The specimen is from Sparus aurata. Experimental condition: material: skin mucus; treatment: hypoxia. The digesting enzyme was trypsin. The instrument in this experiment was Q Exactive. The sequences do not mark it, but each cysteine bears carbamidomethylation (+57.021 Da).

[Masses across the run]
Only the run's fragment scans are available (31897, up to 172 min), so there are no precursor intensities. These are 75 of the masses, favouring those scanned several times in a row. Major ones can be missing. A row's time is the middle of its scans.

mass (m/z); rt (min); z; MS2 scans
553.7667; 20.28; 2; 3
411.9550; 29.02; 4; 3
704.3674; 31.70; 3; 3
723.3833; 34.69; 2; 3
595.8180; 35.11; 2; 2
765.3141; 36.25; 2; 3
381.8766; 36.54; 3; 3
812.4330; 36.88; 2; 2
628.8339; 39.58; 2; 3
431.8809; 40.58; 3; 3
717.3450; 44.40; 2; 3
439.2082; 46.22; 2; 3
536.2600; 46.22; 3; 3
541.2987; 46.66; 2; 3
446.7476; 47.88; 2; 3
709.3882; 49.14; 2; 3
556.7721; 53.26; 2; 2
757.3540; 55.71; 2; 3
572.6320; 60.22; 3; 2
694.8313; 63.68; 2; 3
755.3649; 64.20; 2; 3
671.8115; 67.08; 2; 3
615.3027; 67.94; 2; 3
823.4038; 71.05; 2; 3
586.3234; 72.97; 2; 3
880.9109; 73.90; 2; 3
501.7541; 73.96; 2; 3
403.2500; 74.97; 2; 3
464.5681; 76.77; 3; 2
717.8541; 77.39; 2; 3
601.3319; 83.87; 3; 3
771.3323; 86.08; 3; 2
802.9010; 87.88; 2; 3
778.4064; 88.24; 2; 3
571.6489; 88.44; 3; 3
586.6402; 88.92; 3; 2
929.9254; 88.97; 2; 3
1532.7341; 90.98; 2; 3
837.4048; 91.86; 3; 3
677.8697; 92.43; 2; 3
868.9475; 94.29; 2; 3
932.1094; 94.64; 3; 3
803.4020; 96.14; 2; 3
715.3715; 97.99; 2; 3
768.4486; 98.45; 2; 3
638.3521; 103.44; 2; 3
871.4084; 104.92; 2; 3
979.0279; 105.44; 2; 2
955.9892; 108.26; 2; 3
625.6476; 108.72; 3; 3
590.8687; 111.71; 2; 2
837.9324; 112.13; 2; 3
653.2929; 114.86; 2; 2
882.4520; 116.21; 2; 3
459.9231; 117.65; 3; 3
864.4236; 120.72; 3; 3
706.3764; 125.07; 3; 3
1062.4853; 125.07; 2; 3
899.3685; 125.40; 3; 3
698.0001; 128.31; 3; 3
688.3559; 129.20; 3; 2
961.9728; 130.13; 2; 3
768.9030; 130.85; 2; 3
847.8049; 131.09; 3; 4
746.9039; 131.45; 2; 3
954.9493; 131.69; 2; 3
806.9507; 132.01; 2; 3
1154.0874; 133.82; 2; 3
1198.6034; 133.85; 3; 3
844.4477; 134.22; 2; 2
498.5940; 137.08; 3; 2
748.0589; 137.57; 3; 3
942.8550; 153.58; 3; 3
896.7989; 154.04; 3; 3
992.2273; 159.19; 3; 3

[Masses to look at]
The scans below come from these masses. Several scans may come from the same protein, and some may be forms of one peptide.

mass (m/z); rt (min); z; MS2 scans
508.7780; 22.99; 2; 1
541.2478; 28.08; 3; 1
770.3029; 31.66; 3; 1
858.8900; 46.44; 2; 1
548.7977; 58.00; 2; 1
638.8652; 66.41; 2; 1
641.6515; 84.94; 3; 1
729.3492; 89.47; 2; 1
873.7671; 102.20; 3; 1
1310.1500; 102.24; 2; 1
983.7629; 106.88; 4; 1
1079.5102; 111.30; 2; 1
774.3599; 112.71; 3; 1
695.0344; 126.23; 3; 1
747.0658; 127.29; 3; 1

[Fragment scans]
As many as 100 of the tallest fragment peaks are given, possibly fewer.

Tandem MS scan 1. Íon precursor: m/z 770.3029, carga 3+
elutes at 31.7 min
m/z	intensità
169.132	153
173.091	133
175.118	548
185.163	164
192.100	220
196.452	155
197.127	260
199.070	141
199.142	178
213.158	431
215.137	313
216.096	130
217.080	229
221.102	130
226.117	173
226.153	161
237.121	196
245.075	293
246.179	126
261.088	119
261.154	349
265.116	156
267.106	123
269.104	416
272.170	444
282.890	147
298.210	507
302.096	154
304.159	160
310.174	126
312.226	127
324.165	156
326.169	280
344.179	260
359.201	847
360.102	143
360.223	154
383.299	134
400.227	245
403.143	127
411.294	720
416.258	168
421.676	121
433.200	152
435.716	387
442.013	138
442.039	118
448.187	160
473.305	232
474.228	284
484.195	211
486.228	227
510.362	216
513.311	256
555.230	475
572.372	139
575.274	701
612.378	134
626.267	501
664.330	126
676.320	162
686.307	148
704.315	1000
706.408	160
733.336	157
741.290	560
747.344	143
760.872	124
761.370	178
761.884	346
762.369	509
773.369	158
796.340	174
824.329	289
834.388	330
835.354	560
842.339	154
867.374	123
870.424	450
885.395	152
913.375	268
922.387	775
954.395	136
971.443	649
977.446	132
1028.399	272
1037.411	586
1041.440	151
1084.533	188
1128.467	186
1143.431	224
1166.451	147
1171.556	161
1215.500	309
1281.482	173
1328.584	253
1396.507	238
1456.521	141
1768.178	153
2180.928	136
Ion assignments:
y1 +R	175.118
y2 +P	272.170
y3 +S	359.201
y4 +D	474.228
y5 +T	575.274
y6 +E	704.315
y7 +M	835.354
y8 +S	922.387
y9 +D	1037.411
y10 +E	1166.451
y11 +D	1281.482
y12 +D	1396.507
b2 +HM	269.104
b4 +SQ	484.195
b5 +A	555.230
b6 +A	626.267
b7 +D	741.290
b8 +T	842.339
b8^2	421.676
b9 +A	913.375
b10 +D	1028.399
b11 +D	1143.431
y6-H2O	686.307
b8-H2O	824.329
b9-H2O^2	448.187
b14-H2O	1456.521
internal ADD	302.096
internal DDE	360.102
internal DTAD	403.143
Assignment: HMSQAADTADDEDSMETDSPR, probability 0.99

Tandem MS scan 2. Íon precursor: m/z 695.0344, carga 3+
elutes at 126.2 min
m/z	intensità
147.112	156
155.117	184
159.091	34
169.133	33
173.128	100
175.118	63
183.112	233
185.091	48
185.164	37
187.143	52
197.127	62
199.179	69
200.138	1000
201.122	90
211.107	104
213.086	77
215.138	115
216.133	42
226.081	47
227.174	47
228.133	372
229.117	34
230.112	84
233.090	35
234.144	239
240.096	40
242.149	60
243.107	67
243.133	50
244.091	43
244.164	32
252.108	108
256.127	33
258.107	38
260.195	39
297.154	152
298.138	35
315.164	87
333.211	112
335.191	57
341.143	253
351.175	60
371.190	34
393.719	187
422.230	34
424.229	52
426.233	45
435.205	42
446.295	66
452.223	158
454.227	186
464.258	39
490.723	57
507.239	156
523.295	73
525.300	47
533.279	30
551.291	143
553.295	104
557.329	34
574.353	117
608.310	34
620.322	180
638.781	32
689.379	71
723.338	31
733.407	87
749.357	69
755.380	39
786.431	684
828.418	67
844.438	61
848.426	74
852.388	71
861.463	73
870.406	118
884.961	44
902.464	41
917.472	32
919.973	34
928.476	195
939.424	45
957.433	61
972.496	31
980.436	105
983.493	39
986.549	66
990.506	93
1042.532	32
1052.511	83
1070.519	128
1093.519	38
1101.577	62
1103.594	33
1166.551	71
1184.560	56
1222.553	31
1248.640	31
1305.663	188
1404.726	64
Ion assignments:
y1 +K	147.112
y2 +S	234.144
y3 +V	333.211
y4 +L	446.295
y5 +Q	574.353
y6 +D	689.379
y7 +P	786.431
y7^2	393.719
y9 +SL	986.549
y10 +D	1101.577
y10^2	551.291
y11 +F	1248.640
y12 +G	1305.663
y13 +V	1404.726
y16^2 +GGH	828.418
y17^2 +L	884.961
y18^2 +S	928.476
b2 +NL	228.133
b3 +S	315.164
b12	1184.560
y2-H2O	216.133
y4-NH3^2	215.138
y5-NH3	557.329
b2-NH3	211.107
b3-H2O	297.154
b3-NH3	298.138
b12-H2O	1166.551
a2	200.138
internal LS-CO	173.128
internal LS-H2O	183.112
internal PD-CO	185.091
internal LS	201.122
internal PD	213.086
internal QL	242.149
internal DQ	244.091
internal GGH	252.108
internal PDQ	341.143
internal GGHV	351.175
internal LPDQ	454.227
internal PDQLV	553.295
Assignment: NLSLGGHVGFDSLPDQLVSK, probability 0.99

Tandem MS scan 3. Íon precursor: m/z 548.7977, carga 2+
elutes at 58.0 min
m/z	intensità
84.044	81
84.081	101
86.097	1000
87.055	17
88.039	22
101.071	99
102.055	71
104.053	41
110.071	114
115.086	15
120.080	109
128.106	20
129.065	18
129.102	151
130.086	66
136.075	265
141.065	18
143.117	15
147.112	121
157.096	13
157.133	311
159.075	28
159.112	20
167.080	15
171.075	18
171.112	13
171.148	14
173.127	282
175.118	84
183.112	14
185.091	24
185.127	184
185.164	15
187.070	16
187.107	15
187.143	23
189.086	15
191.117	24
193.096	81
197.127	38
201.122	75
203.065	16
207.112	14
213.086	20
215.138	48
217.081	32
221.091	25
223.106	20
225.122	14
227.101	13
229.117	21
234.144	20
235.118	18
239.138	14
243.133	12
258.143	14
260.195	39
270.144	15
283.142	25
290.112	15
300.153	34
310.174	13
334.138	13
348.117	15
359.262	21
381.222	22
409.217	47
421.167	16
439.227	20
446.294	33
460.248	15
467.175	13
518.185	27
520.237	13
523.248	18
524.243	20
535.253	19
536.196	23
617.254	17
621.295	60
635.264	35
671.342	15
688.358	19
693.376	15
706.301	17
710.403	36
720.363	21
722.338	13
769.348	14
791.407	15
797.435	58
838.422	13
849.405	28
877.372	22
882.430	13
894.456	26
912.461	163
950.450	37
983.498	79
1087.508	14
Ion assignments:
y1 +K	147.112
y2 +I	260.195
y3 +V	359.262
y4 +S	446.294
y6 +YT	710.403
y7 +S	797.435
y8 +D	912.461
y9 +A	983.498
b2 +LA	185.127
b3 +D	300.153
y1-H2O	129.102
y1-NH3	130.086
y6-NH3	693.376
y8-H2O	894.456
a2	157.133
internal AD-CO	159.075
internal SV-CO	159.112
internal TS-H2O	171.075
internal AD	187.070
internal SV	187.107
internal TS	189.086
internal DS	203.065
internal DSYT	467.175
imm K-NH3	84.081
imm L/I	86.097
imm D	88.039
imm Y	136.075
Assignment: LADSYTSVIK, probability 0.99

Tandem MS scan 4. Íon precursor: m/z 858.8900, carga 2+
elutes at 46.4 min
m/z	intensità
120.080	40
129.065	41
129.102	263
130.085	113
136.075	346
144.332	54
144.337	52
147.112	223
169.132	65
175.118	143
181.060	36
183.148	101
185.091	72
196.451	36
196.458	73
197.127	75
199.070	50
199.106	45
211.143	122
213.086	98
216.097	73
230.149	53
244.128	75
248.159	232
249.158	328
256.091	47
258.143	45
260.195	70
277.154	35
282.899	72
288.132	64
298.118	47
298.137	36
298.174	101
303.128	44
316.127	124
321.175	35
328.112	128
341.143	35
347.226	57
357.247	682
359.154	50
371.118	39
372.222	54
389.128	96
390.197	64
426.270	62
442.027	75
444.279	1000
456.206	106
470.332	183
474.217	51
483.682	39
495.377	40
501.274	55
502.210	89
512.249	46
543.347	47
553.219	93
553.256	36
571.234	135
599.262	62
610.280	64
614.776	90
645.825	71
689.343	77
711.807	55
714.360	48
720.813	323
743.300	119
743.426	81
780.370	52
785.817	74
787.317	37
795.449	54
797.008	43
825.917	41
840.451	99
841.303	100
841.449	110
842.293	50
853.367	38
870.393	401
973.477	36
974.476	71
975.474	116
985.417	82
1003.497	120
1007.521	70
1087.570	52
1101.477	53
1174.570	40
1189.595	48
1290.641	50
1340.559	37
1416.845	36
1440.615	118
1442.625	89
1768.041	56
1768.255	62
Ion assignments:
y1 +K	147.112
y3 +NE	390.197
y4 +Y	553.256
y5 +G	610.280
y7 +PY	870.393
y8 +D	985.417
y10^2 +DK	614.776
y12 +PD	1440.615
y12^2	720.813
b2 +YL	277.154
y1-H2O	129.102
y1-NH3	130.085
y2-H2O	258.143
y7-NH3	853.367
y12-H2O^2	711.807
a2	249.158
internal PDD	328.112
internal DDK	359.154
internal PDDK	456.206
internal PDDKD	571.234
imm Y	136.075
Assignment: YLPDDKDPYGYNEK, probability 0.99

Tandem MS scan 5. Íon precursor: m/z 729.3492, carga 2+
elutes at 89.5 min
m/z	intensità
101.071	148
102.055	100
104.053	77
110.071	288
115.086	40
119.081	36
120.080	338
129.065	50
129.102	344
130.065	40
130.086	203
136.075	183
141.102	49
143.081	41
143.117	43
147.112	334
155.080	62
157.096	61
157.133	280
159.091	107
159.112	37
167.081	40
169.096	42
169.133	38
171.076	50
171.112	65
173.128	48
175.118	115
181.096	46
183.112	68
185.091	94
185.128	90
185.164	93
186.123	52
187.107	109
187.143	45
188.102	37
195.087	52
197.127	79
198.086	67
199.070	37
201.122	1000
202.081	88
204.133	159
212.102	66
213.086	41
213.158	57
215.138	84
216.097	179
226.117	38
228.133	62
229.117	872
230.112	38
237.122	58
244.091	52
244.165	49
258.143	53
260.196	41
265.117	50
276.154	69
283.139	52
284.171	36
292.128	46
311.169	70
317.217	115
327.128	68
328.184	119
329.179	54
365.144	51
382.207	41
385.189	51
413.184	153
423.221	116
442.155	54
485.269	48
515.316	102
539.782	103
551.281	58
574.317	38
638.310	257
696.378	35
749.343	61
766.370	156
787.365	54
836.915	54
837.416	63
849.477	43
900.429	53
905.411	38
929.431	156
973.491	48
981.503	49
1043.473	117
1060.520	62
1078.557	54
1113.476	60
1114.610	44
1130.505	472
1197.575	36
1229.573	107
Ion assignments:
y1 +K	147.112
y2 +E	276.154
y3 +F	423.221
y4 +Q	551.281
y5 +S	638.310
y6 +Q	766.370
y7 +Y	929.431
y8 +N	1043.473
y9 +S	1130.505
y10 +V	1229.573
b2 +DL	229.117
b3 +V	328.184
y1-H2O	129.102
y1-NH3	130.086
y2-H2O	258.143
y6-NH3	749.343
y9-NH3	1113.476
a2	201.122
internal VS-CO	159.112
internal VS-H2O	169.096
internal LV-CO	185.164
internal VS	187.107
internal QS-CO	188.102
internal QS-H2O	198.086
internal SN	202.081
internal LV	213.158
internal QS	216.097
internal YQ	292.128
internal SNY	365.144
imm Q	101.071
imm E	102.055
imm F	120.080
imm Y	136.075
Assignment: DLVSNYQSQFEK, probability 0.99

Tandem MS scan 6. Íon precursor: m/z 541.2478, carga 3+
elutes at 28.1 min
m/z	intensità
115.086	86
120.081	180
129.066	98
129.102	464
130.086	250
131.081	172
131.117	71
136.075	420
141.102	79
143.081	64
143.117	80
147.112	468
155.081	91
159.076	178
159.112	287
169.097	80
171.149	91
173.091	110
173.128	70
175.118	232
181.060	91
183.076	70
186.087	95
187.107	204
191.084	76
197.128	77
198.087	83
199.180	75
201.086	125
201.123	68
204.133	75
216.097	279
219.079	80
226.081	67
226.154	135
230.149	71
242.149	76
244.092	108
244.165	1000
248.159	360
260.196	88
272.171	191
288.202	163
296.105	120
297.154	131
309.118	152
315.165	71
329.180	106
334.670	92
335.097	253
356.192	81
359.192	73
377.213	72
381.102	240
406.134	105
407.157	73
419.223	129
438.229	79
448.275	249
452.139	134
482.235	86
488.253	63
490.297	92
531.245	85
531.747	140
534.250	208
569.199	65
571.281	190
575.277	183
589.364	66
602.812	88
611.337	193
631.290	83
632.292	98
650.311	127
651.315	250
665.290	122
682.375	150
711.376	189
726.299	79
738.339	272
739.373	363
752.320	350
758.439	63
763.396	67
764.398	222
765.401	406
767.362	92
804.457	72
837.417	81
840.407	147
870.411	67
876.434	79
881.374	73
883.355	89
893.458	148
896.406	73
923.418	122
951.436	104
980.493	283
Ion assignments:
y1 +K	147.112
y2 +G	204.133
y4 +TN	419.223
y5 +D	534.250
y6 +M	665.290
y7 +S	752.320
y8 +M	883.355
b5	571.281
b6^2 +P	334.670
b7 +A	739.373
b8 +M	870.411
y1-NH3	130.086
y2-NH3	187.107
a2	129.102
a7	711.376
Assignment: VGREEPAMSMDTNGK, probability 0.99

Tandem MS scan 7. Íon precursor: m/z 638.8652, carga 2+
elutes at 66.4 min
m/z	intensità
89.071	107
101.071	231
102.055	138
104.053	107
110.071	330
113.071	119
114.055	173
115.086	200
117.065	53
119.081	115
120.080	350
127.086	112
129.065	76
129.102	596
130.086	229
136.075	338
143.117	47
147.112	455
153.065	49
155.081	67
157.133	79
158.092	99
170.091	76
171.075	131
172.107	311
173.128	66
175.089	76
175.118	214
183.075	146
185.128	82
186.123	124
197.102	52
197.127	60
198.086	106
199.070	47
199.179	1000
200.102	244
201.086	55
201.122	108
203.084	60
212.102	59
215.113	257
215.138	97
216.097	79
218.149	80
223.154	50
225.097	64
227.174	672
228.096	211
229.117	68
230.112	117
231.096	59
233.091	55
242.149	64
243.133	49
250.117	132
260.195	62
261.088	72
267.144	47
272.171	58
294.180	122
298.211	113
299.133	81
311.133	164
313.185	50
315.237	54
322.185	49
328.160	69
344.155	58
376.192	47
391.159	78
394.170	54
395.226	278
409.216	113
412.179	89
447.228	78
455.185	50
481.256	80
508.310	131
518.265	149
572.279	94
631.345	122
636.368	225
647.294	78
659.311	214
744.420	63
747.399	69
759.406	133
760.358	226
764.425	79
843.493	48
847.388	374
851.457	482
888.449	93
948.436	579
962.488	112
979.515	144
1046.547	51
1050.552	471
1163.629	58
Ion assignments:
y1 +K	147.112
y2 +F	294.180
y3 +T	395.226
y4 +I	508.310
y6 +GA	636.368
y7 +Q	764.425
y8 +S	851.457
y9 +Q	979.515
y10 +A	1050.552
y11 +L	1163.629
b2 +IL	227.174
b3 +A	298.211
y1-H2O	129.102
y1-NH3	130.086
y7-NH3	747.399
y9-NH3	962.488
y9-H2O^2	481.256
a2	199.179
internal GAI	242.149
internal LAQ	313.185
internal QSQ	344.155
imm Q	101.071
imm F	120.080
Assignment: ILAQSQGAITFK, probability 0.99

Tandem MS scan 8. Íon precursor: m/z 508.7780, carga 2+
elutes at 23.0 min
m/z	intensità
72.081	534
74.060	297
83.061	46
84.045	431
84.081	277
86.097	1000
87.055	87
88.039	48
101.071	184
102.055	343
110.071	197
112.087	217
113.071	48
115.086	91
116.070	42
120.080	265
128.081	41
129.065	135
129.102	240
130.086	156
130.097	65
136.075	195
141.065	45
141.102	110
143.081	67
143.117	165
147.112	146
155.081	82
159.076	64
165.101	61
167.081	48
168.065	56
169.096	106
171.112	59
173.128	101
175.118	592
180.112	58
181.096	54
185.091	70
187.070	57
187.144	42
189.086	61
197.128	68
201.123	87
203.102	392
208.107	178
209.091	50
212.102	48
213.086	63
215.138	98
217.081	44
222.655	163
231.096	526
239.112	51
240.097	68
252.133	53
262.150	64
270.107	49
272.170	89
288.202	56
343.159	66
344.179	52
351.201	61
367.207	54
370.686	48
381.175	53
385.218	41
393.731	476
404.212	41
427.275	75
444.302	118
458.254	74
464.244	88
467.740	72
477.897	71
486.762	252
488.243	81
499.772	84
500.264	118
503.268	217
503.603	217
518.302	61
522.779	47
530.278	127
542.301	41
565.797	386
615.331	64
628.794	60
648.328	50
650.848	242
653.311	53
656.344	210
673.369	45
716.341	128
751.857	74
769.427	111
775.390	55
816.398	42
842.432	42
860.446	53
Ion assignments:
y1 +R	175.118
y3 +LR	444.302
y5 +ND	673.369
y6^2 +I	393.731
y7^2 +E	458.254
b2 +TE	231.096
b3 +I	344.179
b7	842.432
y3-NH3	427.275
y4-NH3	542.301
y5-NH3	656.344
y6-NH3	769.427
y6-NH3^2	385.218
b2-H2O	213.086
a1	74.060
a2	203.102
p-H2O^2	499.772
p-NH3^2	500.264
internal IND	343.159
imm E-H2O	84.045
imm L/I	86.097
imm N	87.055
imm D	88.039
imm E	102.055
imm R-NH3	112.087
Assignment: TEINDLRR, probability 0.95

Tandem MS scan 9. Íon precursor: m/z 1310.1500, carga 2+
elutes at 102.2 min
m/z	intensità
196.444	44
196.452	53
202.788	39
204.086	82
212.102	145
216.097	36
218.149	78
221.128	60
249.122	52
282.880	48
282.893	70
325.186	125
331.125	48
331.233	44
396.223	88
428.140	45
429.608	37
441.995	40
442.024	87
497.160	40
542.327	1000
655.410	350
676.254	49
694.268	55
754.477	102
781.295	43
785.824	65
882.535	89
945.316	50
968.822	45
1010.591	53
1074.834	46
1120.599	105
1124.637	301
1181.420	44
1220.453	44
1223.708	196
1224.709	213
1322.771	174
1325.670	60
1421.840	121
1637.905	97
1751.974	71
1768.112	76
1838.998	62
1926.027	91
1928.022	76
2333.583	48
Ion assignments:
y2 +AK	218.149
y3 +I	331.233
y5 +PN	542.327
y6 +L	655.410
y7 +V	754.477
y8 +Q	882.535
y9 +Q	1010.591
y10 +N	1124.637
y11 +V	1223.708
y12 +V	1322.771
y13 +V	1421.840
y15 +SE	1637.905
y16 +N	1751.974
y17 +S	1838.998
y18 +S	1926.027
b2 +FT	249.122
b7	694.268
b8 +S	781.295
b7-H2O	676.254
b12-NH3	1181.420
a2	221.128
internal PN	212.102
internal GAS	216.097
internal LPN	325.186
internal NSE	331.125
internal PNIA	396.223
y11 M+1	1224.709
Assignment: FTSDDGASSNSEVVVNQQVLPNIAK, probability 0.99

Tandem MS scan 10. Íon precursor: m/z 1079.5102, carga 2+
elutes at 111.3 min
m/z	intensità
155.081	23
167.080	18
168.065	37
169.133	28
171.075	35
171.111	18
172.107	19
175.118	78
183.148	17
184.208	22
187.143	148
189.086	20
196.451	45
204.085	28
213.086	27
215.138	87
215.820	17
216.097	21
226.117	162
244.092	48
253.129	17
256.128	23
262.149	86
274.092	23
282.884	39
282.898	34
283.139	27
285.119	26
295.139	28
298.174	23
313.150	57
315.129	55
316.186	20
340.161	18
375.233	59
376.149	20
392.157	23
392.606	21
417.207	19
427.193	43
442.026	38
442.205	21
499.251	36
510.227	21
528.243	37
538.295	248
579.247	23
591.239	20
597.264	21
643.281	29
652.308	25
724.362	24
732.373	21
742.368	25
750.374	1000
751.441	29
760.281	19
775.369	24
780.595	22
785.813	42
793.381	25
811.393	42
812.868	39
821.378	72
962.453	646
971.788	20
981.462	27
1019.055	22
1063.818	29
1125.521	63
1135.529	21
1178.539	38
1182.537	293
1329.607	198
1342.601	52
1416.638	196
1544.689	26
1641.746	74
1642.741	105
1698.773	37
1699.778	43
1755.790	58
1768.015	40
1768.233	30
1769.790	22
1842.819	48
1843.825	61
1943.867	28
Ion assignments:
y1 +R	175.118
y2 +S	262.149
y3 +L	375.233
y4 +Y	538.295
y6 +PD	750.374
y8 +PD	962.453
y9 +Y	1125.521
y10 +G	1182.537
y11 +F	1329.607
y12 +S	1416.638
y13 +Q	1544.689
y14 +P	1641.746
y14^2	821.378
y15 +G	1698.773
y16 +G	1755.790
y17 +S	1842.819
y18 +T	1943.867
b2 +TL	215.138
b3 +T	316.186
b8	742.368
y14-NH3^2	812.868
b3-H2O	298.174
b6-H2O	499.251
b8-H2O	724.362
b9-H2O	811.393
b12-H2O	1178.539
a2	187.143
internal GP	155.081
internal TS-H2O	171.075
internal TS	189.086
internal PD	213.086
internal QS	216.097
internal PQ	226.117
internal GPQ	283.139
internal PQS-H2O	295.139
internal PQS	313.150
internal GGPQ	340.161
internal YPD	376.149
y14 M+1	1642.741
y15 M+1	1699.778
y17 M+1	1843.825
Assignment: TLTSGGPQSFGYPDPDYLSR, probability 0.99

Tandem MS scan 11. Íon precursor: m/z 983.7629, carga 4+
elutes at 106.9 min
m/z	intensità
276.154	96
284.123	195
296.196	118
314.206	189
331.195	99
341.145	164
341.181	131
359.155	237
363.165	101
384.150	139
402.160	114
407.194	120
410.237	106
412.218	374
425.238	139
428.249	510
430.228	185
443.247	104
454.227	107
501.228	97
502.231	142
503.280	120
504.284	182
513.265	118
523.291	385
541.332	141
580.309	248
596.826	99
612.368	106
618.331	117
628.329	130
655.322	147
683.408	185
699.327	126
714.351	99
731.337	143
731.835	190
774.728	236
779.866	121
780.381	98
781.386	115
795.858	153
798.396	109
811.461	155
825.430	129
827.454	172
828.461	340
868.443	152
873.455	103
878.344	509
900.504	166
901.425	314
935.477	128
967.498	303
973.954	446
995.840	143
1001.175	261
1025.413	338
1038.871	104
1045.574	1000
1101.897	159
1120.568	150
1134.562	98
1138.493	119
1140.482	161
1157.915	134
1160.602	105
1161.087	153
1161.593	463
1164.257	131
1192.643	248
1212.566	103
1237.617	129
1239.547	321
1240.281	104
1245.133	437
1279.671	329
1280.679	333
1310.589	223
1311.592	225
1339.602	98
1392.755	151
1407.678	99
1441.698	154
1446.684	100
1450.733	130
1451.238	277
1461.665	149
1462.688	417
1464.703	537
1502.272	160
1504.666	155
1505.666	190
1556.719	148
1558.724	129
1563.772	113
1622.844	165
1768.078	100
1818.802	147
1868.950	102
Ion assignments: nothing assigned
Assignment: unknown

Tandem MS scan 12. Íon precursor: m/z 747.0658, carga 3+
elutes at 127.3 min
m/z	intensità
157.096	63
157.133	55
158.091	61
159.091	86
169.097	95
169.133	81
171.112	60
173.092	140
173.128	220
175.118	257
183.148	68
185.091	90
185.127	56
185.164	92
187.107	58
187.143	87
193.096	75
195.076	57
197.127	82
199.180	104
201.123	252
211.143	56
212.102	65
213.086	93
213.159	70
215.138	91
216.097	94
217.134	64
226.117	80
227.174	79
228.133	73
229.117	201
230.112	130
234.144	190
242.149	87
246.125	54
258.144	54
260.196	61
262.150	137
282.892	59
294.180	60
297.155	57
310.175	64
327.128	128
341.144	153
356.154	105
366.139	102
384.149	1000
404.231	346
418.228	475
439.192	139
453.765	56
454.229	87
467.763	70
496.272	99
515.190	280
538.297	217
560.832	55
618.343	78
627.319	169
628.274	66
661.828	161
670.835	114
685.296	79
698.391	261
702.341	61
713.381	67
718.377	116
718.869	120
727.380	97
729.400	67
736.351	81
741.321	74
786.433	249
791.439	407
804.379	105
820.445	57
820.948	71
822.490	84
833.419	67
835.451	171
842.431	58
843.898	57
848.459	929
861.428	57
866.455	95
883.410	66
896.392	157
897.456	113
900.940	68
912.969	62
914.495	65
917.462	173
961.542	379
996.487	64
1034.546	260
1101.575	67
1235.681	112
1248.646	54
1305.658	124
Compared with scan 2, this peptide measures about 156.09 Da heavier. The peaks in common include that scan's y2, y7, y10, y11 and y12.
Ion assignments:
y2 +SK	234.144
y7	786.433
y10 +DSL	1101.575
y11 +F	1248.646
y12 +G	1305.658
b7	698.391
b8 +H	835.451
b8^2	418.228
b9^2 +V	467.763
b10^2 +G	496.272
b12^2 +FD	627.319
b13^2 +S	670.835
b14^2 +L	727.380
b16^2 +PD	833.419
b17^2 +Q	897.456
y4-NH3^2	215.138
b13-H2O^2	661.828
b14-H2O^2	718.377
b14-NH3^2	718.869
internal LGG	228.133
internal SLG	258.144
internal PDQ	341.144
internal LPDQ	454.229
Assignment: RNLSLGGHVGFDSLPDQLVSK, probability 0.99

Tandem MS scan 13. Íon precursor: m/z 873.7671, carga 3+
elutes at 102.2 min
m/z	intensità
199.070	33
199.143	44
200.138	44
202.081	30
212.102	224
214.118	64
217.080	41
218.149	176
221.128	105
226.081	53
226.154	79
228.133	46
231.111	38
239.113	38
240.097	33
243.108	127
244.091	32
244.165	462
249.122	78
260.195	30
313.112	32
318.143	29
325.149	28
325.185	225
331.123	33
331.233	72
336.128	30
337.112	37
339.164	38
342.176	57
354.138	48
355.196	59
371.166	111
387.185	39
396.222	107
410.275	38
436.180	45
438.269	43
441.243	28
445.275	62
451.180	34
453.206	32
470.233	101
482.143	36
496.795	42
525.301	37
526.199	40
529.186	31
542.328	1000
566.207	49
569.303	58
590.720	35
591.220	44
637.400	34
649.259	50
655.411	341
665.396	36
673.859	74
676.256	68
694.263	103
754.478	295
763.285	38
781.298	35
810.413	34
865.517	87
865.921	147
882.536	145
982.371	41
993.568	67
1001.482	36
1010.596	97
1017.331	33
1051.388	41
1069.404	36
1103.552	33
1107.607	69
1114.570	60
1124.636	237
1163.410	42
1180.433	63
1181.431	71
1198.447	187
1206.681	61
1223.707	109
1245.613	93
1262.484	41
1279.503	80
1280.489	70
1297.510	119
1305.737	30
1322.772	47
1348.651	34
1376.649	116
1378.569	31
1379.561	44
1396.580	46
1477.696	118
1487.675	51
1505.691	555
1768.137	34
Same neutral mass as scan 9, at another charge and at about the same time. Recurring here: that scan's y5, y6, y7, y8, y9, y10, y11 and y12.
Ion assignments:
y2 +AK	218.149
y3 +I	331.233
y4 +N	445.275
y5 +P	542.328
y6 +L	655.411
y7 +V	754.478
y8 +Q	882.536
y9 +Q	1010.596
y10 +N	1124.636
y11 +V	1223.707
y12 +V	1322.772
b2 +FT	249.122
b4 +SD	451.180
b5 +D	566.207
b7 +GA	694.263
b8 +S	781.298
b10 +SN	982.371
b11 +S	1069.404
b12 +E	1198.447
b13 +V	1297.510
b14 +V	1396.580
y2-H2O	200.138
y5-NH3	525.301
y8-NH3	865.517
y9-NH3	993.568
y10-NH3	1107.607
y11-NH3	1206.681
y12-NH3	1305.737
b2-H2O	231.111
b3-H2O	318.143
b7-H2O	676.256
b8-H2O	763.285
b11-H2O	1051.388
b12-H2O	1180.433
b13-H2O	1279.503
b13-NH3	1280.489
b14-H2O	1378.569
b14-NH3	1379.561
a2	221.128
internal SE-H2O	199.070
internal VV	199.143
internal SN	202.081
internal PN	212.102
internal VN	214.118
internal SE	217.080
internal QV	228.133
internal NQ	243.108
internal DGA	244.091
internal NSE-H2O	313.112
internal LPN	325.185
internal NSE	331.123
internal VNQ	342.176
internal NQQ	371.166
internal PNIA	396.222
internal QVLP	438.269
internal VVNQ	441.243
internal VNQQ	470.233
b12-H2O M+1	1181.431
Assignment: FTSDDGASSNSEVVVNQQVLPNIAK, probability 0.99

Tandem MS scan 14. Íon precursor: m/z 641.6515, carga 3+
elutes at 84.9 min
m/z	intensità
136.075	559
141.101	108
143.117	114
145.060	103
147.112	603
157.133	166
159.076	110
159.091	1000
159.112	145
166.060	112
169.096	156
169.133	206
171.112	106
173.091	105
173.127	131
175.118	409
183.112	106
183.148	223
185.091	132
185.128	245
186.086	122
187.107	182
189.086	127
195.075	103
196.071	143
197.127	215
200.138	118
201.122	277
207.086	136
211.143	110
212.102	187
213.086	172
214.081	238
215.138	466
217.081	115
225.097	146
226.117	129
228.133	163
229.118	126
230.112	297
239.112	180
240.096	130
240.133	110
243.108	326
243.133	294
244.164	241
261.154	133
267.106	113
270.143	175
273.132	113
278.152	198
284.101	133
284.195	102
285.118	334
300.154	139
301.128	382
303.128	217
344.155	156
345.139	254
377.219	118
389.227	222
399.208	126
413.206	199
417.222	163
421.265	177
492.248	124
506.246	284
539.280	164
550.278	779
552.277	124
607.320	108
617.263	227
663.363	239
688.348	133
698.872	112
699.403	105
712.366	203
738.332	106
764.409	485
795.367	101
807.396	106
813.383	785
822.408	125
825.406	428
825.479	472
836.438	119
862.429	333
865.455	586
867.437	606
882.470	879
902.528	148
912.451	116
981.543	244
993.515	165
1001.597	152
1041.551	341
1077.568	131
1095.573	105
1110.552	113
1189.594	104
Ion assignments:
y2 +HS	243.108
y3 +T	344.155
y5 +SW	617.263
y7 +PV	813.383
y8 +V	912.451
b6	688.348
b7 +H	825.406
b7^2	413.206
b8^2 +W	506.246
b9 +V	1110.552
y2-H2O	225.097
y7-H2O	795.367
b2-NH3	211.143
b7-H2O	807.396
b10-H2O	1189.594
imm W	159.091
Assignment: KVETETHWVPVSWTHS, probability 0.90
Probable co-eluting peptide: VSTQTTLPMFR, charge 2, m/z 640.84; its peaks: y1 175.118, b2 187.107, y4 550.278, y5 663.363, y6 764.409, y7 865.455, y8 993.515

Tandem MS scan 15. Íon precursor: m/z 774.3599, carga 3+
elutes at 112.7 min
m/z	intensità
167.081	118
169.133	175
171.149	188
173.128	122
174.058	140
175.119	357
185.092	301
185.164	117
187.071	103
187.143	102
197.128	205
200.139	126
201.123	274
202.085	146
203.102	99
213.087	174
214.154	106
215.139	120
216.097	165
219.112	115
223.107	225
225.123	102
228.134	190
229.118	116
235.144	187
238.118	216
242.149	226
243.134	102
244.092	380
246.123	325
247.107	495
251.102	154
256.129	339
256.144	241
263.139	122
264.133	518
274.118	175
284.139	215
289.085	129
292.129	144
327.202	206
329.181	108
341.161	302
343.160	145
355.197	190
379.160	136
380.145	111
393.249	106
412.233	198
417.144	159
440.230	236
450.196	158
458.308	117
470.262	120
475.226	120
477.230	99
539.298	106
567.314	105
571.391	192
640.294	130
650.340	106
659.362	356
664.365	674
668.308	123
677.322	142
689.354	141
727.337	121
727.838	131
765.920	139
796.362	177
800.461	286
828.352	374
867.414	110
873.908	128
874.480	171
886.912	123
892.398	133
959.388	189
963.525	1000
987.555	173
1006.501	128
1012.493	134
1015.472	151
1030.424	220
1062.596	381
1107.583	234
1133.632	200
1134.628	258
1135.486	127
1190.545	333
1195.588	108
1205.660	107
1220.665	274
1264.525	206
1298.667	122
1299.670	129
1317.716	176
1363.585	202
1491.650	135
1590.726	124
Ion assignments:
y3 +FVK	393.249
y3^2	197.128
y5 +CD	668.308
y7 +SH	892.398
y9 +NE	1135.486
y10 +E	1264.525
y11 +V	1363.585
y12 +Q	1491.650
y13 +V	1590.726
y15^2 +GV	873.908
y17^2 +PW	1015.472
y17^3	677.322
b2 +QY	292.129
b2-H2O	274.118
a2	264.133
Assignment: QYPWGVVQVENESHCDFVK, probability 0.90
Probable co-eluting peptide: ETPSAVYNDIGLLR, charge 2, m/z 774.41; its peaks: y1 175.119, y4 458.308, y5 571.391, y7 800.461, y8 963.525, y9 1062.596, y10 1133.632, y11 1220.665, y12 1317.716

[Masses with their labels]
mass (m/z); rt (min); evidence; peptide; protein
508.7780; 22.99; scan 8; TEINDLRR; krt94 (or a close relative)
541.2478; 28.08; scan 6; VGREEPAMSMDTNGK; COPB2
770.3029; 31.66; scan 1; HMSQAADTADDEDSMETDSPR; NUP188
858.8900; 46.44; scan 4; YLPDDKDPYGYNEK; REL
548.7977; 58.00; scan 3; LADSYTSVIK; CTPS1
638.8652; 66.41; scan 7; ILAQSQGAITFK; MPP7
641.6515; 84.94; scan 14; KVETETHWVPVSWTHS; MPP7
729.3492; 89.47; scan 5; DLVSNYQSQFEK; NUP188
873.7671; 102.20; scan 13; FTSDDGASSNSEVVVNQQVLPNIAK; PPCS
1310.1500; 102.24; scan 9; FTSDDGASSNSEVVVNQQVLPNIAK; PPCS
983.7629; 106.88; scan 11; unknown; -
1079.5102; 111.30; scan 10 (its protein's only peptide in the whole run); TLTSGGPQSFGYPDPDYLSR; E3 ubiquitin-protein ligase (A0A671Y6X3) (rests on one peptide)
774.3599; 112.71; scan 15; QYPWGVVQVENESHCDFVK; SEPTIN8
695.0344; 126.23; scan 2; NLSLGGHVGFDSLPDQLVSK; SEPTIN8
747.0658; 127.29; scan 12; RNLSLGGHVGFDSLPDQLVSK; SEPTIN8

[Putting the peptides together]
- Scans 1 and 5: 2 peptides of Nucleoporin NUP188 (NUP188, A0A671W7S5). These scans cover residues 166-177 and 1254-1274 of its 1746 residues.
- Scans 2, 12 and 15: 3 peptides of Septin (SEPTIN8, A0A671YAC4). These scans cover residues 17-37 and 257-275 of its 478 residues.
- Scans 7 and 14: 2 peptides of MAGUK p55 scaffold protein 7a (MPP7, A0A671YN75). These scans cover residues 204-215 and 600-615 of its 615 residues.